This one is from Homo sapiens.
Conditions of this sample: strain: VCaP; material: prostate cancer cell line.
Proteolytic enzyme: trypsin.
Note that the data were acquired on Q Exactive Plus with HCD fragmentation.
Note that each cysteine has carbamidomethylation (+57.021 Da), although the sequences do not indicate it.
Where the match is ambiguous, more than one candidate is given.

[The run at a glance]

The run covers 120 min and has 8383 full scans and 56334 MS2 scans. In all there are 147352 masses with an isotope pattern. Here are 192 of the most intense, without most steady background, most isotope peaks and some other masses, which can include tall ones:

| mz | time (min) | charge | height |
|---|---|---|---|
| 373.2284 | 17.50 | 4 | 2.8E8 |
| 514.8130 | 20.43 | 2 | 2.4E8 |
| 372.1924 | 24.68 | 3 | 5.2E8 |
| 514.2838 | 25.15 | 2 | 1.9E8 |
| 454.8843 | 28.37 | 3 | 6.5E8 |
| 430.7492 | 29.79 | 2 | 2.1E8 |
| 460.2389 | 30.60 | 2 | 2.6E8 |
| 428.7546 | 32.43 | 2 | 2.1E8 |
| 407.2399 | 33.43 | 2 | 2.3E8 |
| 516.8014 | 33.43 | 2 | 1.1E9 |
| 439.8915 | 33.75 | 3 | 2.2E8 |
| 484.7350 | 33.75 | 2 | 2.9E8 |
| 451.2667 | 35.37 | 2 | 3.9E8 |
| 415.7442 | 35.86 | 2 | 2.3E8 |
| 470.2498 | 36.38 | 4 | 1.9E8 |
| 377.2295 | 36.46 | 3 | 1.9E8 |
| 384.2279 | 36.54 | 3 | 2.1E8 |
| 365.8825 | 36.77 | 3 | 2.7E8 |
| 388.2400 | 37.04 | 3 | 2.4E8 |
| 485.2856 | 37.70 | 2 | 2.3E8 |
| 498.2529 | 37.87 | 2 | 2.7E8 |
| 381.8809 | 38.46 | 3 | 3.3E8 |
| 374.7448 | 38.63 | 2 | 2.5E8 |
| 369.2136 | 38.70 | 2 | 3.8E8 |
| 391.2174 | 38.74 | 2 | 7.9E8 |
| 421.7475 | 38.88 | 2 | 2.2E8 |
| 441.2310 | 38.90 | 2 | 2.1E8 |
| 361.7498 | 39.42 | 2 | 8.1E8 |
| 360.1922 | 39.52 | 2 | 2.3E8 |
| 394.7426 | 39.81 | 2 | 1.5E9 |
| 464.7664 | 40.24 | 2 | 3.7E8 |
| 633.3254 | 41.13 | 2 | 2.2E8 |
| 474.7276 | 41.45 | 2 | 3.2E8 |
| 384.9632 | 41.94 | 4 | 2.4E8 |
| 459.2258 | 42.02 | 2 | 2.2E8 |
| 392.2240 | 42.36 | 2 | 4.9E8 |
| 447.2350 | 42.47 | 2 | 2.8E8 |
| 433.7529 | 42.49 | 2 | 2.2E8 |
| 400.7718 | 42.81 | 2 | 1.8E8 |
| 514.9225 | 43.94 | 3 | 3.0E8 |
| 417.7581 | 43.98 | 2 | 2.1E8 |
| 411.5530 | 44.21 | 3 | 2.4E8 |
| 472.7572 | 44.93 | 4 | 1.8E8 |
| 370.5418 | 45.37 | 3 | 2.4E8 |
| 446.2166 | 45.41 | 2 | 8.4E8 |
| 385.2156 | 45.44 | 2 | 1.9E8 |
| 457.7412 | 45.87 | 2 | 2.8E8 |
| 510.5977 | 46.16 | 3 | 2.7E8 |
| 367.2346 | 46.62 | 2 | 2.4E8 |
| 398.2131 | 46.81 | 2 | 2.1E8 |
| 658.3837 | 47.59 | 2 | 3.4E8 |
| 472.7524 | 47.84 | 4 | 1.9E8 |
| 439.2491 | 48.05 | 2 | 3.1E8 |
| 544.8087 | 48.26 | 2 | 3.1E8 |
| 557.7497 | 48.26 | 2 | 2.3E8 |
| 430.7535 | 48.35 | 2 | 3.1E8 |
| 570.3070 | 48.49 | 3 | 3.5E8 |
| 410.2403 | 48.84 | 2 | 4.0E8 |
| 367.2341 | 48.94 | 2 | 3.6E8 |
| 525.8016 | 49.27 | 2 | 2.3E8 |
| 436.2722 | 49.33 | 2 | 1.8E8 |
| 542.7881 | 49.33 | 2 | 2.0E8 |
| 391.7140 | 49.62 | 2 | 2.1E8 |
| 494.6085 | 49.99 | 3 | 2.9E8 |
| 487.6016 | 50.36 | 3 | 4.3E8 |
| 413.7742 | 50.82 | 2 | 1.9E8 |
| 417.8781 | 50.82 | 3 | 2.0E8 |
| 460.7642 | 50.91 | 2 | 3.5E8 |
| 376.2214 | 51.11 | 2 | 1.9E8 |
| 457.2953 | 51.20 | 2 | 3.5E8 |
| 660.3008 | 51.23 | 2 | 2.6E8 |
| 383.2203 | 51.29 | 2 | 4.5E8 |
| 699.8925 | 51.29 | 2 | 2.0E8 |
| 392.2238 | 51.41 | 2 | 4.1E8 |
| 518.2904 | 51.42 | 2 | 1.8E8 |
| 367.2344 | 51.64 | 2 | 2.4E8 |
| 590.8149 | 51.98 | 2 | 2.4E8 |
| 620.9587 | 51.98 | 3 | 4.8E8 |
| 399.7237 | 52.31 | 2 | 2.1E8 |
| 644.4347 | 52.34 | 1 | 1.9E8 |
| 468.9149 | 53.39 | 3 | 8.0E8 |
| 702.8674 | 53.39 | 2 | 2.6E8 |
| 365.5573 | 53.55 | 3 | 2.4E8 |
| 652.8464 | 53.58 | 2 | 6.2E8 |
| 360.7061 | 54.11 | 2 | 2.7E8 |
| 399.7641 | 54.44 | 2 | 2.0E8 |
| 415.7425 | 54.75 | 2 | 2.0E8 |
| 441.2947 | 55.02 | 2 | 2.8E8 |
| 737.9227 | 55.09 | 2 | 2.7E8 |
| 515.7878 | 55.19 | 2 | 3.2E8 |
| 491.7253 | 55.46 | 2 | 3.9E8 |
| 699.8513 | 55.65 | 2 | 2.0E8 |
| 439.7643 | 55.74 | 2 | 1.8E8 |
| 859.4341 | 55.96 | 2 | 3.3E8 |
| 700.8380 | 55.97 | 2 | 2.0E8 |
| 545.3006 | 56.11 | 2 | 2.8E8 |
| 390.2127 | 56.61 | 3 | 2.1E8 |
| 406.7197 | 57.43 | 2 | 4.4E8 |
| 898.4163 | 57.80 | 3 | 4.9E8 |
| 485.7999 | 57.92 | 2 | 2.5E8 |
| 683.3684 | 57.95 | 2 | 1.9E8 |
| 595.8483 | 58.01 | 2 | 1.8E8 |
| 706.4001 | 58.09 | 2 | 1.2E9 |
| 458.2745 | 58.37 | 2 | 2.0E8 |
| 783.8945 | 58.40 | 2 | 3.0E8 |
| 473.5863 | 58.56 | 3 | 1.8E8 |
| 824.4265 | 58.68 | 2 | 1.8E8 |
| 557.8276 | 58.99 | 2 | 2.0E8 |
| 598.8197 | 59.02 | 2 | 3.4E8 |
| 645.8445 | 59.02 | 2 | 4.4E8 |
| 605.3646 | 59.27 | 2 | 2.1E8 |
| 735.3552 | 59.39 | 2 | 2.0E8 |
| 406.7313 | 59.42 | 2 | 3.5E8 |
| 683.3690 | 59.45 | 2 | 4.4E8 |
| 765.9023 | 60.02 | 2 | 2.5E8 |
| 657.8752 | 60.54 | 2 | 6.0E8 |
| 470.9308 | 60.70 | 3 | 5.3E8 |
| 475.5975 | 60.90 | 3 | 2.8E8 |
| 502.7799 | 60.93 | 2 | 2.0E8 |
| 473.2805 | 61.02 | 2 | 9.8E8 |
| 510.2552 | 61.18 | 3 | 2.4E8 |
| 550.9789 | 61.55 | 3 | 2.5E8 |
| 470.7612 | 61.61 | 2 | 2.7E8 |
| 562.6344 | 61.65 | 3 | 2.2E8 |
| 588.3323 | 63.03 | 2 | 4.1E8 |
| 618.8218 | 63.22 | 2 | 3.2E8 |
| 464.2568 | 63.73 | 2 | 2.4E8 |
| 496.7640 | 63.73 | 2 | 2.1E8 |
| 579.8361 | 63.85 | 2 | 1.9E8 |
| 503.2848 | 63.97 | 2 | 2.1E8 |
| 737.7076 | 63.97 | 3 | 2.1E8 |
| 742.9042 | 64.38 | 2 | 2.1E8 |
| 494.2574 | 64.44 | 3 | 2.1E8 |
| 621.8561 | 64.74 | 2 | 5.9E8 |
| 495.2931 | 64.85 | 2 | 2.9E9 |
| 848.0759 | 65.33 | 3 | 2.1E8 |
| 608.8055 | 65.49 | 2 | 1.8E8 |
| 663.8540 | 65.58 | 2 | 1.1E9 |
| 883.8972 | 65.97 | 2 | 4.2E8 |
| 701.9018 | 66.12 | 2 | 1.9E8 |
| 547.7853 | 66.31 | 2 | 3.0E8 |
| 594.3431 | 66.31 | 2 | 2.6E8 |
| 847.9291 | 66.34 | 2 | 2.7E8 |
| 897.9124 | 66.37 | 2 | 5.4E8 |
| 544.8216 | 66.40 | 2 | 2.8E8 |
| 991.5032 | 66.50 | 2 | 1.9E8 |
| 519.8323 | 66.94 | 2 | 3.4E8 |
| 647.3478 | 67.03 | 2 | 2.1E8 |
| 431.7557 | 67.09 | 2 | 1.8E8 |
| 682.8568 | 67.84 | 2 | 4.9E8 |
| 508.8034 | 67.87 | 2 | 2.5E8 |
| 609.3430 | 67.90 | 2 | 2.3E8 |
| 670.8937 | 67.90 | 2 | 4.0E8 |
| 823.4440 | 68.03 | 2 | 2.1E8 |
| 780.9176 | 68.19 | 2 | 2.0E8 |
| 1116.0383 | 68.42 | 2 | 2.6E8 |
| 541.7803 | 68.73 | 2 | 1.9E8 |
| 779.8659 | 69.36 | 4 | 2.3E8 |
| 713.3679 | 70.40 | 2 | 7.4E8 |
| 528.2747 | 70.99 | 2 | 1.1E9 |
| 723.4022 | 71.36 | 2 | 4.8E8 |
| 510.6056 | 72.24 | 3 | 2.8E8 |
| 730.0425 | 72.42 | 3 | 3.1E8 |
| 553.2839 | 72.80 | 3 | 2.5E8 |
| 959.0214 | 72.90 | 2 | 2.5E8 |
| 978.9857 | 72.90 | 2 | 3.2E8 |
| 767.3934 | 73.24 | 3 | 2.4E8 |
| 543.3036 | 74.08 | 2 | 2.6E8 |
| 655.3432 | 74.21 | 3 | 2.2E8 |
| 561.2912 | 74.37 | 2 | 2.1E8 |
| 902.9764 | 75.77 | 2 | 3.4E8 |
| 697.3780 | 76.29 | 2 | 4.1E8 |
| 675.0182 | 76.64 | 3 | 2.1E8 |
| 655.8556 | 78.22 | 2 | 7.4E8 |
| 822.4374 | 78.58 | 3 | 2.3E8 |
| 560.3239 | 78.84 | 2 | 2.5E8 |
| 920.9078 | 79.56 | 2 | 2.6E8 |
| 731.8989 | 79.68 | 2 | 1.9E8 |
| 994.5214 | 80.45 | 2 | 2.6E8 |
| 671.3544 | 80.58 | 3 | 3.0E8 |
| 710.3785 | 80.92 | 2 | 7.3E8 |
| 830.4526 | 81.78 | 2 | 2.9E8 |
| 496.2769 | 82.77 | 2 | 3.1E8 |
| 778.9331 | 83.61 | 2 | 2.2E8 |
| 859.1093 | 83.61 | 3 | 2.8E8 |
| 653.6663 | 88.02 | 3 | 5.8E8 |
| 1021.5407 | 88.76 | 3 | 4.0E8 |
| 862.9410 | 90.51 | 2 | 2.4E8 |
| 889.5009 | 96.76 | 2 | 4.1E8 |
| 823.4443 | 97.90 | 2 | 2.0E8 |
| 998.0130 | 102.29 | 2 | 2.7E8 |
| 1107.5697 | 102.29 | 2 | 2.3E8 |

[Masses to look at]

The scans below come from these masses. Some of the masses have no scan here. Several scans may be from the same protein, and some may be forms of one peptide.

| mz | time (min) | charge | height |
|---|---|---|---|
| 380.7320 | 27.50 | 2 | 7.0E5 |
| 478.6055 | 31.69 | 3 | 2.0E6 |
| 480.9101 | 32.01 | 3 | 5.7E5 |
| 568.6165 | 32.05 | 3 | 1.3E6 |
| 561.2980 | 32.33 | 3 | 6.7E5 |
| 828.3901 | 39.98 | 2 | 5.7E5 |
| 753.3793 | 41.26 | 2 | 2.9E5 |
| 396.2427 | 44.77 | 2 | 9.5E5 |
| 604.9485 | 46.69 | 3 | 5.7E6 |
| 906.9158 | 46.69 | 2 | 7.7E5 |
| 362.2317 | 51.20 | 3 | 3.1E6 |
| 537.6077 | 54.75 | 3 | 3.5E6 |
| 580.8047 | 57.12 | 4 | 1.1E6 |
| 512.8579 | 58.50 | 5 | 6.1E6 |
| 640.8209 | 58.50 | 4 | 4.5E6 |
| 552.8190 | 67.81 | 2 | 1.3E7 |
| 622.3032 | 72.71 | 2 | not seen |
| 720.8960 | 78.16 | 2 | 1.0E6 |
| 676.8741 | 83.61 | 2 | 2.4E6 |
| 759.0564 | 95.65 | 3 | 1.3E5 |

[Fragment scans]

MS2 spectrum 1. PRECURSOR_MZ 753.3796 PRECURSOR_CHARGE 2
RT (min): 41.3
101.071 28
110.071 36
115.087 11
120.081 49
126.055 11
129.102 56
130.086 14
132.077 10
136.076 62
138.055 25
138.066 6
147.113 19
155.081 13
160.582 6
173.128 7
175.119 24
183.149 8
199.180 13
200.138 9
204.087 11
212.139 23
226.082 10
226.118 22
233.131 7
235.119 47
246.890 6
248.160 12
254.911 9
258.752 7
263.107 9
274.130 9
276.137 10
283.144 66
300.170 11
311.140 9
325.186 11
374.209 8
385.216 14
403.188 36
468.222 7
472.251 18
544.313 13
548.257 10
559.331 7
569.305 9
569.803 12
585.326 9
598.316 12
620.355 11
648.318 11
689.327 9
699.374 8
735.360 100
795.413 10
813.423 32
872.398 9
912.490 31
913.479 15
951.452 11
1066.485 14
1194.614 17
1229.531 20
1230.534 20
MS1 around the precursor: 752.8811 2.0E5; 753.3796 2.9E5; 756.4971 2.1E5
Fragment ions: -
Potential peptides: not identified

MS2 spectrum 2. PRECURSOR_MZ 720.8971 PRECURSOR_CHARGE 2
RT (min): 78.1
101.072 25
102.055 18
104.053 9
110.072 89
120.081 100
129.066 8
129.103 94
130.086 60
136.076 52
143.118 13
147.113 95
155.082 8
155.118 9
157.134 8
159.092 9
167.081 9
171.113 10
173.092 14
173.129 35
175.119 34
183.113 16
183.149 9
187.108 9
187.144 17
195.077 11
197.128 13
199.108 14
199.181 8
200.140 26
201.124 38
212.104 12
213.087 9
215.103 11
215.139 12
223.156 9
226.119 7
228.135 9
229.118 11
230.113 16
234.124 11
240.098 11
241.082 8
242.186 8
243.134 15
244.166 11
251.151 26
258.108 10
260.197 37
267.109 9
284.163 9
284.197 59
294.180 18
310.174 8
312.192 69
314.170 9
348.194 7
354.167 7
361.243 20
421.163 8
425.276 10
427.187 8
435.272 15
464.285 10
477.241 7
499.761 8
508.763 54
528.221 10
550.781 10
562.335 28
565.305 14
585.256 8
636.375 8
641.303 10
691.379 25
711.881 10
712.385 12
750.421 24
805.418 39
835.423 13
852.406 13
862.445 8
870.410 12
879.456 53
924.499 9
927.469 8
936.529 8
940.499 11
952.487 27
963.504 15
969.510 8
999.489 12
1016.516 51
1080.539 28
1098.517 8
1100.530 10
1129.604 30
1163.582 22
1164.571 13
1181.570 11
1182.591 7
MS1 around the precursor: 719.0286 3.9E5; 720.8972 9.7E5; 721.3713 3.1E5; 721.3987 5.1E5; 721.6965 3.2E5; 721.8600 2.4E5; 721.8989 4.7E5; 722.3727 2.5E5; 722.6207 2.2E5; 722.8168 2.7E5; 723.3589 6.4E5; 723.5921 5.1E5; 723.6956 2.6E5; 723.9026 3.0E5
Fragment ions: 147.113: y1 +K; 260.197: y2 +L; 361.243: y3 +T; 636.375: y5 +FQ; 750.421: y6 +N; 879.456: y7 +E; 1016.516: y8 +H; 508.763: y8++; 1129.604: y9 +L; 565.305: y9++; 199.108: b2 +(+27.99)-IG; 312.192: b3 +I; 425.276: b4 +L; 562.335: b5 +H; 691.379: b6 +E; 805.418: b7 +N; 952.487: b8 +F; 1080.539: b9 +Q; 129.103: y1-H2O; 130.086: y1-NH3; 242.186: y2-H2O; 999.489: y8-NH3; 499.761: y8-H2O++; 294.180: b3-H2O; 1163.582: b10-H2O; 1164.571: b10-NH3; 171.113: a2; 284.197: a3; 924.499: a8; 712.385: precursor-NH3++; 187.144: TL-CO internal; 197.128: TL-H2O internal; 212.104: QT-H2O internal; 215.139: TL internal; 223.156: LH-CO internal; 230.113: QT internal; 251.151: LH internal; 267.109: HE internal; 528.221: HENF internal; 101.072: Q immonium; 102.055: E immonium; 110.072: H immonium; 120.081: F immonium
Potential peptides:
* (+27.99)-IGILHENFQTLK | 85%
Protein: Cytoplasmic dynein 1 light intermediate chain 1 (DYNC1LI1, Q9Y6G9)

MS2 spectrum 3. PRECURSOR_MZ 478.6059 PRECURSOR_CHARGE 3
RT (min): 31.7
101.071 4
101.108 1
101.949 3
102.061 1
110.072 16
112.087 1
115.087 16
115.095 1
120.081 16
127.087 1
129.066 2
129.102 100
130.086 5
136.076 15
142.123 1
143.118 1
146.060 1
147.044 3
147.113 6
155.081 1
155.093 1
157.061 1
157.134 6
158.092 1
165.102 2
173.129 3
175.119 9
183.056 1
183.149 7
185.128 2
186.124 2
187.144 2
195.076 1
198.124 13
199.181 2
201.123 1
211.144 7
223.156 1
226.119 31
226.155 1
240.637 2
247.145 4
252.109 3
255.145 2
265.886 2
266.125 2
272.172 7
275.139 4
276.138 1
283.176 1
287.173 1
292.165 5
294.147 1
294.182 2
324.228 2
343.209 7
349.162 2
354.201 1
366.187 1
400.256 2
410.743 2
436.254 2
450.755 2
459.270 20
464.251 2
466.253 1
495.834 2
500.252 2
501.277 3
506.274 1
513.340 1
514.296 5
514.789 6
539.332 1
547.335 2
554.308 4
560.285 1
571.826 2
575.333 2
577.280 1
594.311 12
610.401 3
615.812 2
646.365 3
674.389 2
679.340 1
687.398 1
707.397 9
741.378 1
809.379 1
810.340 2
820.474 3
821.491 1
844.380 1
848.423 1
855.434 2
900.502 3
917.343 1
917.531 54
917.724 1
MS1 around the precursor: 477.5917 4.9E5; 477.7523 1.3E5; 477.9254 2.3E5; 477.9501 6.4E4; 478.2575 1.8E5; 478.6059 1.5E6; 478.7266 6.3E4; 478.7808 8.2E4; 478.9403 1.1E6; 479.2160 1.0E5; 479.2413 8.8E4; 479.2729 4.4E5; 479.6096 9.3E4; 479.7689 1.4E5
Fragment ions: 175.119: y1 +R; 272.172: y2 +P; 343.209: y3 +A; 240.637: y4++ +H; 594.311: y5 +N; 707.397: y6 +I; 354.201: y6++; 820.474: y7 +L; 410.743: y7++; 917.531: y8 +P; 459.270: y8++; 571.826: y10++ +PQ; 292.165: b2 +YK; 158.092: y1-NH3; 255.145: y2-NH3; 577.280: y5-NH3; 900.502: y8-NH3; 450.755: y8-NH3++; 514.789: y9-NH3++; 275.139: b2-NH3; 500.252: b4-NH3; 324.228: PLI internal; 436.254: PQPL internal; 575.333: PLINH internal; 646.365: PLINHA internal; 101.071: Q immonium; 101.108: K immonium; 110.072: H immonium; 112.087: R-NH3 immonium; 136.076: Y immonium
Potential peptides:
* YKPQPLINHAPR | 99%
Protein: Cyclin-dependent kinase 17 (CDK17, Q00537)

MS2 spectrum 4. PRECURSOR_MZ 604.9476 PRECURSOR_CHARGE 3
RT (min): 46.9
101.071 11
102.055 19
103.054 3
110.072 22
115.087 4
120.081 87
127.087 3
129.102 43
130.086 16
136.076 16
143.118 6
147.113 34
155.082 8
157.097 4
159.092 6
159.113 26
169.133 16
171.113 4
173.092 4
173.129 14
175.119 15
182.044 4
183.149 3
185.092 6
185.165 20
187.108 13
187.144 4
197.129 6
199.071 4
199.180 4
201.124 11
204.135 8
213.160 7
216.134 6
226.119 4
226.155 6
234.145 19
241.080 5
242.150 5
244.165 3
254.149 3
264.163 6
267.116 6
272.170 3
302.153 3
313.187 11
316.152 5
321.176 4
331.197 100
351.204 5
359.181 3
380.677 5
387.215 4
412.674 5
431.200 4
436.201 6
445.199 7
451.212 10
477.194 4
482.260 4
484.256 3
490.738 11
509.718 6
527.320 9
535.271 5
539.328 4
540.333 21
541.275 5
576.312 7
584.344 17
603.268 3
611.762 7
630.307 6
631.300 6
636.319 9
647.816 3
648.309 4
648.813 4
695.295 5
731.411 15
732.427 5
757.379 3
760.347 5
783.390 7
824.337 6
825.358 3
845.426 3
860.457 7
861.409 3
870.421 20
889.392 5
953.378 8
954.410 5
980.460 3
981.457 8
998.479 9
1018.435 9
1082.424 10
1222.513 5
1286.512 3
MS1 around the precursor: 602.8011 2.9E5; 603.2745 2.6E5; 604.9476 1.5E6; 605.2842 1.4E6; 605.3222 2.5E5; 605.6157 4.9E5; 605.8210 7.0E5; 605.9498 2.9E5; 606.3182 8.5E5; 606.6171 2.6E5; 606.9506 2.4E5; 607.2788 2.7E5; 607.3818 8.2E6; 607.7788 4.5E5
Fragment ions: 147.113: y1 +K; 234.145: y2 +S; 331.197: y3 +P; 527.320: y5 +PV; 264.163: y5++; 584.344: y6 +G; 731.411: y7 +F; 860.457: y8 +E; 451.212: b3 +M(+15.99)FR; 695.295: b5 +PM(+15.99); 824.337: b6 +E; 412.674: b6++; 953.378: b7 +E; 477.194: b7++; 1082.424: b8 +E; 1286.512: b10 +FG; 129.102: y1-H2O; 130.086: y1-NH3; 216.134: y2-H2O; 313.187: y3-H2O; 157.097: y3-H2O++; 387.215: b3-CH4SO; 631.300: b5-CH4SO; 760.347: b6-CH4SO; 889.392: b7-CH4SO; 1018.435: b8-CH4SO; 1222.513: b10-CH4SO; 825.358: b14-NH3++; 267.116: a2; 254.149: GPV internal; 351.204: GPVP internal; 102.055: E immonium; 120.081: F immonium
Potential peptides:
* M(+15.99)FRPM(+15.99)EEEFGPVPSK | 99%
Protein: Grainyhead-like protein 2 homolog (GRHL2, Q6ISB3)
Probably co-isolated: VLQSFTVDSSK (2+), giving 213.160: b2; 321.176: y3; 436.201: y4; 535.271: y5; 636.319: y6; 783.390: y7; 870.421: y8; 998.479: y9

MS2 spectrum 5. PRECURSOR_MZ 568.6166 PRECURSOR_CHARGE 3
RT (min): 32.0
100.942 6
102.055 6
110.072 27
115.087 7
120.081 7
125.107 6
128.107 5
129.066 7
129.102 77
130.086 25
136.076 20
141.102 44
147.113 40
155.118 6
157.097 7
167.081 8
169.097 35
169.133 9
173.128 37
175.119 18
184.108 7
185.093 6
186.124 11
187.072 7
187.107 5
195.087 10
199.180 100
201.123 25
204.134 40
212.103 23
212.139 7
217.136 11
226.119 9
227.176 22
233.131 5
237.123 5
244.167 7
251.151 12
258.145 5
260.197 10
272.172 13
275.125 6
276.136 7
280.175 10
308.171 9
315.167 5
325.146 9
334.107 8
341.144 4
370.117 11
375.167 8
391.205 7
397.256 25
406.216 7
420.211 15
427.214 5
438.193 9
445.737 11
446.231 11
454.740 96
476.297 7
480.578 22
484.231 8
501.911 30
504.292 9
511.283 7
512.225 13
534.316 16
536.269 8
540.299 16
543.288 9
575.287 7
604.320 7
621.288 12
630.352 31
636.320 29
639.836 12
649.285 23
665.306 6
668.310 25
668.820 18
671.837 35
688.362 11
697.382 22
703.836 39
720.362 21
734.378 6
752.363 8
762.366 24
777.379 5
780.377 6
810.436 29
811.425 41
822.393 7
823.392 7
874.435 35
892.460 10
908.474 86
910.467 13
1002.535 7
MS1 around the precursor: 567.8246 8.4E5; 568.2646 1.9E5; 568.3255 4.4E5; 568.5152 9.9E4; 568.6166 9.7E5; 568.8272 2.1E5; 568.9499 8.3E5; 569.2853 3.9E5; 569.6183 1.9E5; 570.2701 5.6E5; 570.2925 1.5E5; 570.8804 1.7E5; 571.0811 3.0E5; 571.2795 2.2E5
Fragment ions: 147.113: y1 +K; 204.134: y2 +G; 420.211: y4 +SE; 630.352: y6 +PL; 777.379: y7 +M(+15.99); 874.435: y8 +P; 1002.535: y9 +K; 575.287: y10++ +M(+15.99); 703.836: y13++ +AGE; 752.363: y14++ +P; 501.911: y14+++; 201.123: b2 +LS; 129.102: y1-H2O; 130.086: y1-NH3; 186.124: y2-H2O; 187.107: y2-NH3; 315.167: y3-H2O; 258.145: y5-H2O++; 810.436: y8-CH4SO; 543.288: y10-CH4SO++; 671.837: y13-CH4SO++; 720.362: y14-CH4SO++; 173.128: a2; 226.119: PAG internal; 334.107: GEM(+15.99) internal; 102.055: E immonium
Potential peptides:
* LSPAGEM(+15.99)KPM(+15.99)PLSEGK | 99%
Protein: Bcl-2-like protein 13 (BCL2L13, Q9BXK5)
Probably co-isolated: ILPNYHHLK (2+), giving 227.176: b2; 260.197: y2; 397.256: y3; 534.316: y4; 697.382: y5; 811.425: y6; 908.474: y7

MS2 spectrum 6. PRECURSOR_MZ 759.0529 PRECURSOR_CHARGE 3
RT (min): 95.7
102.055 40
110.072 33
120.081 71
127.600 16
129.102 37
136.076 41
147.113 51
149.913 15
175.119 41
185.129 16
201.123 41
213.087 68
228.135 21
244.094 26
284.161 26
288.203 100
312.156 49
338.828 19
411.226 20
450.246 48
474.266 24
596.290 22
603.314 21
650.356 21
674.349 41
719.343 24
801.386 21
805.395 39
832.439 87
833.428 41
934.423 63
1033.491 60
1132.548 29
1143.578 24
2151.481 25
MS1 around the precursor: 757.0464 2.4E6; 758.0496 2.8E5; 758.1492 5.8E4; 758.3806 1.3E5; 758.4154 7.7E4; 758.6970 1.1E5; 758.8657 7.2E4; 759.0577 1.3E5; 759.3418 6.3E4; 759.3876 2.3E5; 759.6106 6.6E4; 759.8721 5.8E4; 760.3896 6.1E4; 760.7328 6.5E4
Fragment ions: 175.119: y1 +R; 288.203: y2 +L; 474.266: y4 +AD; 603.314: y5 +E; 674.349: y6 +A; 805.395: y7 +M; 934.423: y8 +E; 1033.491: y9 +V; 1132.548: y10 +V; 450.246: b5; 719.343: b8 +PDG; 832.439: b9 +I; 1143.578: b12 +PDV; 129.102: a2; 213.087: PD internal; 312.156: VPD internal; 411.226: PDVV internal; 102.055: E immonium; 110.072: H immonium
Potential peptides:
* VGHGVPDGIPDVVVEMAEADLR | 99%
Protein: Stomatin-like protein 1 (STOML1, Q9UBI4)

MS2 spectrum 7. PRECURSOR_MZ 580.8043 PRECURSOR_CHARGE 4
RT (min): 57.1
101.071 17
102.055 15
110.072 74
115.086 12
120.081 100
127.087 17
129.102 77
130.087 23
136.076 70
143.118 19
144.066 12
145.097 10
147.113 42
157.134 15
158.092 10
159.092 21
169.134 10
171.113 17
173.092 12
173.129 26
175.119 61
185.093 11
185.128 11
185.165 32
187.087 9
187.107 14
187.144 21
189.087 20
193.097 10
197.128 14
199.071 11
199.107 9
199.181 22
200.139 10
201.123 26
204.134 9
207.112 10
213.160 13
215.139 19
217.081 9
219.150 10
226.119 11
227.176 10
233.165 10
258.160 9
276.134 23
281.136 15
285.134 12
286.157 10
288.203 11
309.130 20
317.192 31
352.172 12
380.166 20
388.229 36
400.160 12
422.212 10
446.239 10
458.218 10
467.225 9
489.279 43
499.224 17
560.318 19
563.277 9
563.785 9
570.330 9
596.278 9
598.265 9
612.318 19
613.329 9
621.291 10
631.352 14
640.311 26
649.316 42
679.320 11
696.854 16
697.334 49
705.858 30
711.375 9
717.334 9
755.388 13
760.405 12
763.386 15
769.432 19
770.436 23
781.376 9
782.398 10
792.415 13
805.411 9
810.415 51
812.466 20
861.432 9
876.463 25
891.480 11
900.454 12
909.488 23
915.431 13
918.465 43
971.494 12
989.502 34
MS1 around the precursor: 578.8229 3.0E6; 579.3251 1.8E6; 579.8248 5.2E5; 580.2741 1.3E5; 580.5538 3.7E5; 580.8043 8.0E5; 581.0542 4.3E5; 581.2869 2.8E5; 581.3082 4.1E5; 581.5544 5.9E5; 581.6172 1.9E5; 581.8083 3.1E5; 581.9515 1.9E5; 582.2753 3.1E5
Fragment ions: 175.119: y1 +R; 317.192: y3 +AA; 388.229: y4 +A; 489.279: y5 +T; 560.318: y6 +A; 631.352: y7 +A; 760.405: y8 +E; 861.432: y9 +T; 918.465: y10 +G; 989.502: y11 +A; 563.785: y12++ +H; 649.316: y15++ +GGG; 705.858: y16++ +I; 755.388: y17++ +V; 199.107: b2 +TP; 598.265: b5 +HFD; 697.334: b6 +V; 810.415: b7 +I; 909.488: b8 +V; 158.092: y1-NH3; 422.212: y9-H2O++; 900.454: y10-H2O; 971.494: y11-H2O; 640.311: y15-H2O++; 696.854: y16-H2O++; 679.320: b6-H2O; 792.415: b7-H2O; 891.480: b8-H2O; 446.239: b8-H2O++; 171.113: a2; 145.097: AT-CO internal; 173.092: AT internal; 185.165: VI-CO internal; 213.160: VI internal; 285.134: HF internal; 309.130: GGGH internal; 400.160: HFD internal; 102.055: E immonium; 110.072: H immonium; 120.081: F immonium
Potential peptides:
* TPHFDVIVIGGGHAGTEAATAAAR as its M+1 isotope | 99%
Protein: 5-taurinomethyluridine-[tRNA] synthase subunit MTO1, mitochondrial (MTO1, Q9Y2Z2)

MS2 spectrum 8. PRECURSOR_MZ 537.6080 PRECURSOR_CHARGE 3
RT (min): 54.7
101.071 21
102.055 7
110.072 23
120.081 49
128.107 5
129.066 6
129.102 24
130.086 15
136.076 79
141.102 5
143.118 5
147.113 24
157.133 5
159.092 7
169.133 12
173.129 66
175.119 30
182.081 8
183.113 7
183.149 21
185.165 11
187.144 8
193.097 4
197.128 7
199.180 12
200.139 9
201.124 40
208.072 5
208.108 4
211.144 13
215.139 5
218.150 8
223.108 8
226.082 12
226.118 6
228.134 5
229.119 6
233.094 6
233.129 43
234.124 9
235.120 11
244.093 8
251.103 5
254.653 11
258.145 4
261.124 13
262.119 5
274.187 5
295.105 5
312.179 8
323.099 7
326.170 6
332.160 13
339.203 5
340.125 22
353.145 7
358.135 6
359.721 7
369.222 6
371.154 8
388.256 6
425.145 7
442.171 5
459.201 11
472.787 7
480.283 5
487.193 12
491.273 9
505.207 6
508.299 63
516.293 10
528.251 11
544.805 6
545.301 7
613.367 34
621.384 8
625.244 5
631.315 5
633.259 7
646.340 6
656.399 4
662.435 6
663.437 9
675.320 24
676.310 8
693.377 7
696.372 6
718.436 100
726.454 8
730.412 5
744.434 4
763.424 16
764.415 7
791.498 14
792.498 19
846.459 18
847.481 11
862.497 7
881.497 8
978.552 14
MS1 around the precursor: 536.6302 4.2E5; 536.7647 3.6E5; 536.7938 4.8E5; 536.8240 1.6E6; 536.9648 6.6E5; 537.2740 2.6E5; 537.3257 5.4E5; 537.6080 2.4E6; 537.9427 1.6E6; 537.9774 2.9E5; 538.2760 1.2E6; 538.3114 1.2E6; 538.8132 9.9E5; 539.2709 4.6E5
Fragment ions: 175.119: y1 +R; 274.187: y2 +V; 508.299: y4 +PH; 254.653: y4++; 621.384: y5 +L; 718.436: y6 +P; 359.721: y6++; 881.497: y7 +Y; 978.552: y8 +P; 244.093: b2 +EN; 358.135: b3 +N; 505.207: b4 +F; 633.259: b5 +Q; 491.273: y4-NH3; 226.082: b2-H2O; 340.125: b3-H2O; 487.193: b4-H2O; 102.055: a1; 101.071: Q immonium; 110.072: H immonium; 120.081: F immonium; 136.076: Y immonium
Potential peptides:
* ENNFQPYPLPHVR | 99%
Protein: Dual specificity protein kinase CLK3 (CLK3, P49761)

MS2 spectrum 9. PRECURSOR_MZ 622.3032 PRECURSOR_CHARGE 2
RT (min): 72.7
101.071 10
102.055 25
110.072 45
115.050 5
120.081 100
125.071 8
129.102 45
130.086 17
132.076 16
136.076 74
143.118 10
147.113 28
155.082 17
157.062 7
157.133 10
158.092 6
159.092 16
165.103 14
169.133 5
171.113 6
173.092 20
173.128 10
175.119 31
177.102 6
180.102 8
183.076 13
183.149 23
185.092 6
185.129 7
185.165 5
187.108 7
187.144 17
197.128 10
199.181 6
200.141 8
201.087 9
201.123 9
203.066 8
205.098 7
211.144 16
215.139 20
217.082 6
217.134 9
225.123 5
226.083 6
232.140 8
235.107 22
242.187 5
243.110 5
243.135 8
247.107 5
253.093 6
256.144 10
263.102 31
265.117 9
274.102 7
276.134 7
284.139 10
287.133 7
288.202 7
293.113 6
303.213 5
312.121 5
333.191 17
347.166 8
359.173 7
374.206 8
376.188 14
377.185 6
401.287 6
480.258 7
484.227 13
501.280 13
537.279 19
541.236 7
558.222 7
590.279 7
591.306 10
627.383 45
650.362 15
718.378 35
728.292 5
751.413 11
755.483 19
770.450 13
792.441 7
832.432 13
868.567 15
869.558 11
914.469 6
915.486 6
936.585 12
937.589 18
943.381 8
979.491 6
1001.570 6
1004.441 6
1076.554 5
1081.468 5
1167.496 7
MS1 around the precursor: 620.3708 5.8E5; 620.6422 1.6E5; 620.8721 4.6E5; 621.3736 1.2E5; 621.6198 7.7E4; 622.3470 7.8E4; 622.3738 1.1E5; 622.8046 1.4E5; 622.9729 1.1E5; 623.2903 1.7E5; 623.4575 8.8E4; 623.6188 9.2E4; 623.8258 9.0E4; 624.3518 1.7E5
Fragment ions: 147.113: y1 +K; 333.191: y2 +W; 480.258: y3 +F; 537.279: y4 +G; 650.362: y5 +L; 751.413: y6 +T; 914.469: y7 +Y; 201.087: b2 +EA; 129.102: y1-H2O; 130.086: y1-NH3; 183.076: b2-H2O; 312.121: b3-H2O; 102.055: a1; 173.092: a2; 120.081: F immonium; 136.076: Y immonium; 159.092: W immonium
Potential peptides:
* EAEYTLGFWK | 99%
Protein: Alsin (ALS2, Q96Q42)

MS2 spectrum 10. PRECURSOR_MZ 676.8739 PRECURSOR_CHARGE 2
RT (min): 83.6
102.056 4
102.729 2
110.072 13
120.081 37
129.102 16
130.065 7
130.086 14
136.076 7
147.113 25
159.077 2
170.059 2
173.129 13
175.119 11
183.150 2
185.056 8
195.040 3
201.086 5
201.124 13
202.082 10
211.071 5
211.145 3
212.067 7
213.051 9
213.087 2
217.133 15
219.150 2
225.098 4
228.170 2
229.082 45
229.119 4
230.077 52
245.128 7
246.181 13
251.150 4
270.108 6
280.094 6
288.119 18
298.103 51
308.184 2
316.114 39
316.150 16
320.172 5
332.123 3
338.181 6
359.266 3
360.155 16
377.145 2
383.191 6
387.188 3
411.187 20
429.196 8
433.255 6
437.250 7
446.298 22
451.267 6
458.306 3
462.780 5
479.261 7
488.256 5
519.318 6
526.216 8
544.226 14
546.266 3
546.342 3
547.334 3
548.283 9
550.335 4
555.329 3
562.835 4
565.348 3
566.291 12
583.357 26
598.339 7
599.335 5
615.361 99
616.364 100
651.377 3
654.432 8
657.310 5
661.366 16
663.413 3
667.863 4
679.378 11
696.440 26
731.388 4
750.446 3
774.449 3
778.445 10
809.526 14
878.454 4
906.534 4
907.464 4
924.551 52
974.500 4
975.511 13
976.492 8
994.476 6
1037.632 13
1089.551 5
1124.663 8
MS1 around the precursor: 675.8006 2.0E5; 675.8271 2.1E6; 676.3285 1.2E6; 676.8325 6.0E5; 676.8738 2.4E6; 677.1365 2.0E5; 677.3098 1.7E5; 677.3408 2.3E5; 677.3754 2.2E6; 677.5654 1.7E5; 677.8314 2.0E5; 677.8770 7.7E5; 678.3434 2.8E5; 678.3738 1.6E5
Fragment ions: 147.113: y1 +K; 246.181: y2 +V; 359.266: y3 +I; 446.298: y4 +S; 583.357: y5 +H; 696.440: y6 +L; 809.526: y7 +I; 924.551: y8 +D; 462.780: y8++; 1037.632: y9 +I; 519.318: y9++; 1124.663: y10 +S; 562.835: y10++; 229.082: b2 +(+27.99)-EA; 316.114: b3 +S; 429.196: b4 +I; 544.226: b5 +D; 657.310: b6 +I; 994.476: b9 +LHS; 129.102: y1-H2O; 130.086: y1-NH3; 228.170: y2-H2O; 565.348: y5-H2O; 906.534: y8-H2O; 211.071: b2-H2O; 298.103: b3-H2O; 411.187: b4-H2O; 526.216: b5-H2O; 1089.551: b10-H2O; 201.086: a2; 288.119: a3; 667.863: precursor-H2O++; 159.077: AS internal; 173.129: SI-CO internal; 201.124: SI internal; 225.098: HS internal; 229.119: ID internal; 251.150: LH internal; 316.150: SID internal; 320.172: LHS-H2O internal; 338.181: LHS internal; 387.188: ASID internal; 437.250: HSIV internal; 451.267: ILHS internal; 479.261: DILH internal; 102.056: E immonium; 110.072: H immonium
Potential peptides:
* (+27.99)-EASIDILHSIVK | 80%
Protein: 26S proteasome non-ATPase regulatory subunit 11 (PSMD11, O00231), if the peptide is right

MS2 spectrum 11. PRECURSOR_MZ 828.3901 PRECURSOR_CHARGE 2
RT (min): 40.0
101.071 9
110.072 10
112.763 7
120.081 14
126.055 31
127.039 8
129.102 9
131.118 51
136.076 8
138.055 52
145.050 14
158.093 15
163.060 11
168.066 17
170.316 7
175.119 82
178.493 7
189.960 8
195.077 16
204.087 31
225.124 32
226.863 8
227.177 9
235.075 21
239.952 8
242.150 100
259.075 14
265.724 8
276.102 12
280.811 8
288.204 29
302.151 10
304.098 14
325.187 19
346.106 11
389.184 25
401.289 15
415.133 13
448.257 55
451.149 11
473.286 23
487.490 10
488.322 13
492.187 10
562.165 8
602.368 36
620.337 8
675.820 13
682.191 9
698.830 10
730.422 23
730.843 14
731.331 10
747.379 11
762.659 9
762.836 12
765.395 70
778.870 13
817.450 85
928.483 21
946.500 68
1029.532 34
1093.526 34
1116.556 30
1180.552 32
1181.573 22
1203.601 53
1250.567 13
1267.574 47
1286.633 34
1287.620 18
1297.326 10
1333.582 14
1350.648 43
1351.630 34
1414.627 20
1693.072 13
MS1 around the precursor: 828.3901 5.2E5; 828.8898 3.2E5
Fragment ions: 175.119: y1 +R; 288.204: y2 +L; 401.289: y3 +L; 488.322: y4 +S; 602.368: y5 +N; 730.422: y6 +Q; 817.450: y7 +S; 946.500: y8 +E; 1093.526: y9 +M(+15.99); 1180.552: y10 +S; 1267.574: y11 +S; 1414.627: y12 +M(+15.99); 242.150: b2 +IQ; 389.184: b3 +M(+15.99); 158.093: y1-NH3; 928.483: y8-H2O; 1029.532: y9-CH4SO; 1203.601: y11-CH4SO; 1250.567: y11-NH3; 762.836: y13-H2O++; 225.124: b2-NH3; 325.187: b3-CH4SO; 451.149: SSM(+15.99)E internal; 101.071: Q immonium
Potential peptides:
* IQM(+15.99)SSM(+15.99)ESQNSLLR | 99%
Protein: TATA element modulatory factor (TMF1, P82094)

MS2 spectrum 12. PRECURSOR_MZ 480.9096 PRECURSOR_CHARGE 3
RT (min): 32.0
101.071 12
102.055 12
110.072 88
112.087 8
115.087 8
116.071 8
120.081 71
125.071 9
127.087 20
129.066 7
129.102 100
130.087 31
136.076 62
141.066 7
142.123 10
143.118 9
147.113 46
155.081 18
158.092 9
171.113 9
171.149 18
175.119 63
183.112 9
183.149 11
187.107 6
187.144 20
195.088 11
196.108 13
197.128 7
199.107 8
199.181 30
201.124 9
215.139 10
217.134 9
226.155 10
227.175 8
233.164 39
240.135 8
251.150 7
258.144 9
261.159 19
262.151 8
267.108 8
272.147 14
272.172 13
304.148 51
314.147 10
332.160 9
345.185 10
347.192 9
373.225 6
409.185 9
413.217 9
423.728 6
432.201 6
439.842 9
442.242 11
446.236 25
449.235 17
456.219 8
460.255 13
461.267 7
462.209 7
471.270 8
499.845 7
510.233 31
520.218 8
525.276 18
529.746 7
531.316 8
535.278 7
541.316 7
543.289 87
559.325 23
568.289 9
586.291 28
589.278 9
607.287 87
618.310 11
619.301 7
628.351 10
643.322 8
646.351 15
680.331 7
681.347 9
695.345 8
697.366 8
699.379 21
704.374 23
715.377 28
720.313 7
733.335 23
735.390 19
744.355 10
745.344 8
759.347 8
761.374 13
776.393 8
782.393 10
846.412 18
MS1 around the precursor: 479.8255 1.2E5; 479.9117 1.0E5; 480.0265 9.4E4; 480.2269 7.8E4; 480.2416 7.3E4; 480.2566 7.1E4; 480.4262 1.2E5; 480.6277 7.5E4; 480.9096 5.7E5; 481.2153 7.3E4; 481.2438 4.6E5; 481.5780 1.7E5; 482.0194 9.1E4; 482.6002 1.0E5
Fragment ions: 175.119: y1 +R; 262.151: y2 +S; 409.185: y3 +M(+15.99); 510.233: y4 +T; 607.287: y5 +P; 304.148: y5++; 226.155: b2 +KP; 373.225: b3 +F; 460.255: b4 +S; 559.325: b5 +V; 646.351: b6 +S; 158.092: y1-NH3; 446.236: y4-CH4SO; 543.289: y5-CH4SO; 589.278: y5-H2O; 272.147: y5-CH4SO++; 442.242: b4-H2O; 541.316: b5-H2O; 628.351: b6-H2O; 715.377: b7-H2O; 332.160: PFS internal; 112.087: R-NH3 immonium; 120.081: F immonium
Potential peptides:
* KPFSVSSTPTM(+15.99)SR | 99%
Protein: TATA element modulatory factor (TMF1, P82094)

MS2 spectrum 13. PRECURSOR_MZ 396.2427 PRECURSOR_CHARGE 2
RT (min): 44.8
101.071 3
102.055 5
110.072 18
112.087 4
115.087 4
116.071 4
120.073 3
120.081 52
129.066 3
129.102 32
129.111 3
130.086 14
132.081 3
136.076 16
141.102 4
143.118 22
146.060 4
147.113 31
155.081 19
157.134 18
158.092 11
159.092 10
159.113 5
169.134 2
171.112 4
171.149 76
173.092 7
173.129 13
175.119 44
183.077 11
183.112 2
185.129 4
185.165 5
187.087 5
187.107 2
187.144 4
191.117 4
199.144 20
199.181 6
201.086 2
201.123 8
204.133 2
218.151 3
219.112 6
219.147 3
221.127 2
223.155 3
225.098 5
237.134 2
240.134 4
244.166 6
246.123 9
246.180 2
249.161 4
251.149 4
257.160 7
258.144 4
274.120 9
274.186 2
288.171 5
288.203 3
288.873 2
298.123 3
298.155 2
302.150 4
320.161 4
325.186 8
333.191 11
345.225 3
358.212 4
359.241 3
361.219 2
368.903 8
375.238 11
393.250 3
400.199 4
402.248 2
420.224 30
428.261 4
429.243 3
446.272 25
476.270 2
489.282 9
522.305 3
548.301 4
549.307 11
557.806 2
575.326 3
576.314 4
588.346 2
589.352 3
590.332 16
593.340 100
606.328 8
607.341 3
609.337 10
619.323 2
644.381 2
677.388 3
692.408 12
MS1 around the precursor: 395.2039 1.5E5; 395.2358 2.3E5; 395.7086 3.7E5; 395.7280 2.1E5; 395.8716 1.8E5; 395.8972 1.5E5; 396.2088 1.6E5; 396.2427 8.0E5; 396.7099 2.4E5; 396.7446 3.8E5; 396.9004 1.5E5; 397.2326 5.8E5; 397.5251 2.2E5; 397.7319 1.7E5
Fragment ions: 175.119: y1 +R; 274.186: y2 +V; 375.238: y3 +T; 446.272: y4 +A; 593.340: y5 +F; 692.408: y6 +V; 199.144: b2 +VV; 158.092: y1-NH3; 257.160: y2-NH3; 358.212: y3-NH3; 428.261: y4-H2O; 429.243: y4-NH3; 575.326: y5-H2O; 576.314: y5-NH3; 288.171: y5-H2O++; 171.149: a2; 155.081: AT-H2O internal; 173.092: AT internal; 173.129: TV-CO internal; 183.112: TV-H2O internal; 191.117: FA-CO internal; 201.123: TV internal; 219.112: FA internal; 302.150: FAT-H2O internal; 320.161: FAT internal; 112.087: R-NH3 immonium; 120.081: F immonium
Potential peptides:
* VVFATVR | 99%
Protein: Histone-lysine N-methyltransferase SETD1B (SETD1B, Q9UPS6)

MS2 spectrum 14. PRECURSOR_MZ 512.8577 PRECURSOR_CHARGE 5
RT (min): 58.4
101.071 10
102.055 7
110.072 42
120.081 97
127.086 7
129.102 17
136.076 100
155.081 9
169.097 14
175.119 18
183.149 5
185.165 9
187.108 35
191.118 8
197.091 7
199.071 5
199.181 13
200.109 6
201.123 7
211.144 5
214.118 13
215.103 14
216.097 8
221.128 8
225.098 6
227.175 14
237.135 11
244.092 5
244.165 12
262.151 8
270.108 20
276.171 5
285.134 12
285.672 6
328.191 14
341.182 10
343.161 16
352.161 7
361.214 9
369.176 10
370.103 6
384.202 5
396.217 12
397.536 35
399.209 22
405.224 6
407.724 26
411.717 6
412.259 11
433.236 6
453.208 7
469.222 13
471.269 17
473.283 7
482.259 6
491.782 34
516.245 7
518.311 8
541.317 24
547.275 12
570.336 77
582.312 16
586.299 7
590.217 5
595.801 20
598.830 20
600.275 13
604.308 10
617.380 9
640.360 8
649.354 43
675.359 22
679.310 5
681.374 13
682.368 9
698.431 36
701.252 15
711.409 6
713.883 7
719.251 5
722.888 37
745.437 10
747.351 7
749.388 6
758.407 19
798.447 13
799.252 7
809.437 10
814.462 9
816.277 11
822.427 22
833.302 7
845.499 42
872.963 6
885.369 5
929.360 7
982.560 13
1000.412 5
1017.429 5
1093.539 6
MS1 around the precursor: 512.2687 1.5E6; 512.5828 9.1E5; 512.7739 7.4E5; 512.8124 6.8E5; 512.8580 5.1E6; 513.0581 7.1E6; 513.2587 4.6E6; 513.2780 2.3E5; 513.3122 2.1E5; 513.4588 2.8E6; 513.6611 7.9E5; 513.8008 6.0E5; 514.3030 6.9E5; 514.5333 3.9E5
Fragment ions: 175.119: y1 +R; 473.283: y4 +GQI; 570.336: y5 +P; 285.672: y5++; 698.431: y6 +K; 845.499: y7 +F; 982.560: y8 +H; 491.782: y8++; 328.191: y8+++; 541.317: y9++ +V; 361.214: y9+++; 598.830: y10++ +D; 649.354: y11++ +T; 433.236: y11+++; 722.888: y12++ +F; 482.259: y12+++; 758.407: y13++ +A; 214.118: b2 +VN; 343.161: b3 +E; 713.883: y12-H2O++; 197.091: b2-NH3; 127.086: PG-CO internal; 155.081: PG internal; 187.108: DV-CO internal; 215.103: DV internal; 216.097: NE-CO internal; 225.098: SH internal; 237.135: VH internal; 244.092: NE internal; 276.171: FK internal; 285.134: HF internal; 352.161: DVH internal; 384.202: VHF internal; 453.208: TDVH internal; 101.071: Q immonium; 102.055: E immonium; 110.072: H immonium; 120.081: F immonium; 136.076: Y immonium
Potential peptides:
* VNESSHYDLAFTDVHFKPGQIR | 99%
Protein: Tripeptidyl-peptidase 2 (TPP2, P29144)

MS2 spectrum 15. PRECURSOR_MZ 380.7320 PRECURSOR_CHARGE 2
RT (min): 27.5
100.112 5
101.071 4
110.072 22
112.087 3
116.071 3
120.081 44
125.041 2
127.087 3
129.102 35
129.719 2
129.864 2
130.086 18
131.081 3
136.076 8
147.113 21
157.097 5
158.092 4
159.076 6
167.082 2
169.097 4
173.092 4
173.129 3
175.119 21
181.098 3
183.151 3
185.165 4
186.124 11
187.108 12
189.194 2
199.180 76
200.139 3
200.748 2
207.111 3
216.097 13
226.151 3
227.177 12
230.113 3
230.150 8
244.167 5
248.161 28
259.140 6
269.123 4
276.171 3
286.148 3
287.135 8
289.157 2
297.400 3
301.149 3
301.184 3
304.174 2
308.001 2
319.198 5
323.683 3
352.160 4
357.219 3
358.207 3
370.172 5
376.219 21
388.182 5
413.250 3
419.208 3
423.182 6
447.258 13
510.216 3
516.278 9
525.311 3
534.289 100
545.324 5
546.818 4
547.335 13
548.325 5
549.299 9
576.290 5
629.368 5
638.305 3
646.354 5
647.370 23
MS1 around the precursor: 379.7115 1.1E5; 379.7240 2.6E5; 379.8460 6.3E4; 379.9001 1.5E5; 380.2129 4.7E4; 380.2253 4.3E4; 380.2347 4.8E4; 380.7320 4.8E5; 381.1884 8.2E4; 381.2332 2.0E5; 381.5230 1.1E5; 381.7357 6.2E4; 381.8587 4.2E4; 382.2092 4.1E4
Fragment ions: 147.113: y1 +K; 248.161: y2 +T; 319.198: y3 +A; 376.219: y4 +G; 447.258: y5 +A; 534.289: y6 +S; 647.370: y7 +L; 227.177: b2 +LL; 129.102: y1-H2O; 130.086: y1-NH3; 230.150: y2-H2O; 301.184: y3-H2O; 358.207: y4-H2O; 516.278: y6-H2O; 629.368: y7-H2O; 199.180: a2; 131.081: SA-CO internal; 159.076: SA internal; 173.092: AT internal; 216.097: SAG internal; 230.113: GAT internal; 287.135: SAGA internal; 301.149: AGAT internal
Potential peptides:
* LLSAGATK | 99%
Protein: Ribose-phosphate pyrophosphokinase 2 (PRPS2, P11908)

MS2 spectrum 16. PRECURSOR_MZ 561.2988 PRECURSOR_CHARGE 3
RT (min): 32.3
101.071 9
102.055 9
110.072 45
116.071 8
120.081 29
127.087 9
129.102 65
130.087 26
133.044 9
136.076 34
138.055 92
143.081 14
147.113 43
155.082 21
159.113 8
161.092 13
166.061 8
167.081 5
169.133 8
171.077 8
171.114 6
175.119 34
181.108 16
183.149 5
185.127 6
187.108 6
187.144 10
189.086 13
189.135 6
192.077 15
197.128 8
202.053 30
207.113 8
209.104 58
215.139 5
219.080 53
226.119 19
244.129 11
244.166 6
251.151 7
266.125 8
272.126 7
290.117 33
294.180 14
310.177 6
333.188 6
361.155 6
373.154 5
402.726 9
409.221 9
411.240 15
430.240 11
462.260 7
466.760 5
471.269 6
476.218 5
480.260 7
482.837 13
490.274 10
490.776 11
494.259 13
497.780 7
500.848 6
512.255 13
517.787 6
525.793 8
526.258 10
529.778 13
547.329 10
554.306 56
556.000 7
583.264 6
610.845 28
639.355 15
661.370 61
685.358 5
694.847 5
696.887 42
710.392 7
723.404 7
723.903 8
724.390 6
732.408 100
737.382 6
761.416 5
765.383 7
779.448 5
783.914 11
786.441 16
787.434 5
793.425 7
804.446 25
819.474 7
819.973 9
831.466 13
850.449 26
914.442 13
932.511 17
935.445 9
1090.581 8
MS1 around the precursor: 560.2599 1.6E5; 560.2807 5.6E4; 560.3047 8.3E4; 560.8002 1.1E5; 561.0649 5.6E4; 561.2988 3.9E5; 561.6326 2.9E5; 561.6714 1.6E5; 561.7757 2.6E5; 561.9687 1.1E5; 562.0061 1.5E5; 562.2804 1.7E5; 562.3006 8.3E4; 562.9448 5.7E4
Fragment ions: 175.119: y1 +R; 471.269: y4 +PQA; 411.240: y7++ +PPR; 490.274: y9++ +GT; 525.793: y10++ +A; 554.306: y11++ +G; 610.845: y12++ +L; 661.370: y13++ +T; 696.887: y14++ +A; 732.408: y15++ +A; 219.080: b2 +AM(+15.99); 290.117: b3 +A; 361.155: b4 +A; 804.446: y7-NH3; 402.726: y7-NH3++; 1090.581: y11-NH3; 723.404: y15-H2O++; 155.082: b2-CH4SO; 226.119: b3-CH4SO; 244.129: AAT internal; 101.071: Q immonium; 490.776: y9++ isotope; 723.903: y15-H2O++ isotope
Potential peptides:
* AM(+15.99)AATLGAGTPPRPQAR | 99%
Protein: Epiplakin (EPPK1, P58107)

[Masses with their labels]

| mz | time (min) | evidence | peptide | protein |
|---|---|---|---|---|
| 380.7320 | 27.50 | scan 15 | LLSAGATK | PRPS2 |
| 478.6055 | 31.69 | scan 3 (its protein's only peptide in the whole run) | YKPQPLINHAPR | CDK17 (rests on one peptide) |
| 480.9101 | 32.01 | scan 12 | KPFSVSSTPTM(+15.99)SR | TMF1 |
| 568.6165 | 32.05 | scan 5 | LSPAGEM(+15.99)KPM(+15.99)PLSEGK | BCL2L13 |
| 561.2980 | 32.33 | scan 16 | AM(+15.99)AATLGAGTPPRPQAR | EPPK1 |
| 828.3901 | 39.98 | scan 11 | IQM(+15.99)SSM(+15.99)ESQNSLLR | TMF1 |
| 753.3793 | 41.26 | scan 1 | unlabelled | - |
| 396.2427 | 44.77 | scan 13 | VVFATVR | SETD1B |
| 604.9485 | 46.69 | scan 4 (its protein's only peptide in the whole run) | M(+15.99)FRPM(+15.99)EEEFGPVPSK | GRHL2 (rests on one peptide) |
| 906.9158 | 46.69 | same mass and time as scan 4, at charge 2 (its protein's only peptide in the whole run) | M(+15.99)FRPM(+15.99)EEEFGPVPSK | GRHL2 (rests on one peptide) |
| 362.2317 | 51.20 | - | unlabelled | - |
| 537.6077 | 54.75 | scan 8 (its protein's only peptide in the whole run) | ENNFQPYPLPHVR | CLK3 (rests on one peptide) |
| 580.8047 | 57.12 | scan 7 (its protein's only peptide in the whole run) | TPHFDVIVIGGGHAGTEAATAAAR as its M+1 isotope | MTO1 (rests on one peptide) |
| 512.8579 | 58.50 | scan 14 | VNESSHYDLAFTDVHFKPGQIR | TPP2 |
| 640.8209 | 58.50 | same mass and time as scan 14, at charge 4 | VNESSHYDLAFTDVHFKPGQIR | TPP2 |
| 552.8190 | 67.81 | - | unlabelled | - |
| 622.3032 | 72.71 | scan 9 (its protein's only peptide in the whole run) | EAEYTLGFWK | ALS2 (rests on one peptide) |
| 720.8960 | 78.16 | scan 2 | (+27.99)-IGILHENFQTLK | DYNC1LI1 |
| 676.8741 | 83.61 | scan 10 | (+27.99)-EASIDILHSIVK (uncertain) | PSMD11, if the peptide is right |
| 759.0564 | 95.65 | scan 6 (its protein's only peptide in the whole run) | VGHGVPDGIPDVVVEMAEADLR | STOML1 (rests on one peptide) |

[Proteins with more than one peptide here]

- Scans 11 and 12: 2 peptides of TATA element modulatory factor (TMF1, P82094). These scans cover residues 826-839 and 922-934 of its 1093 residues.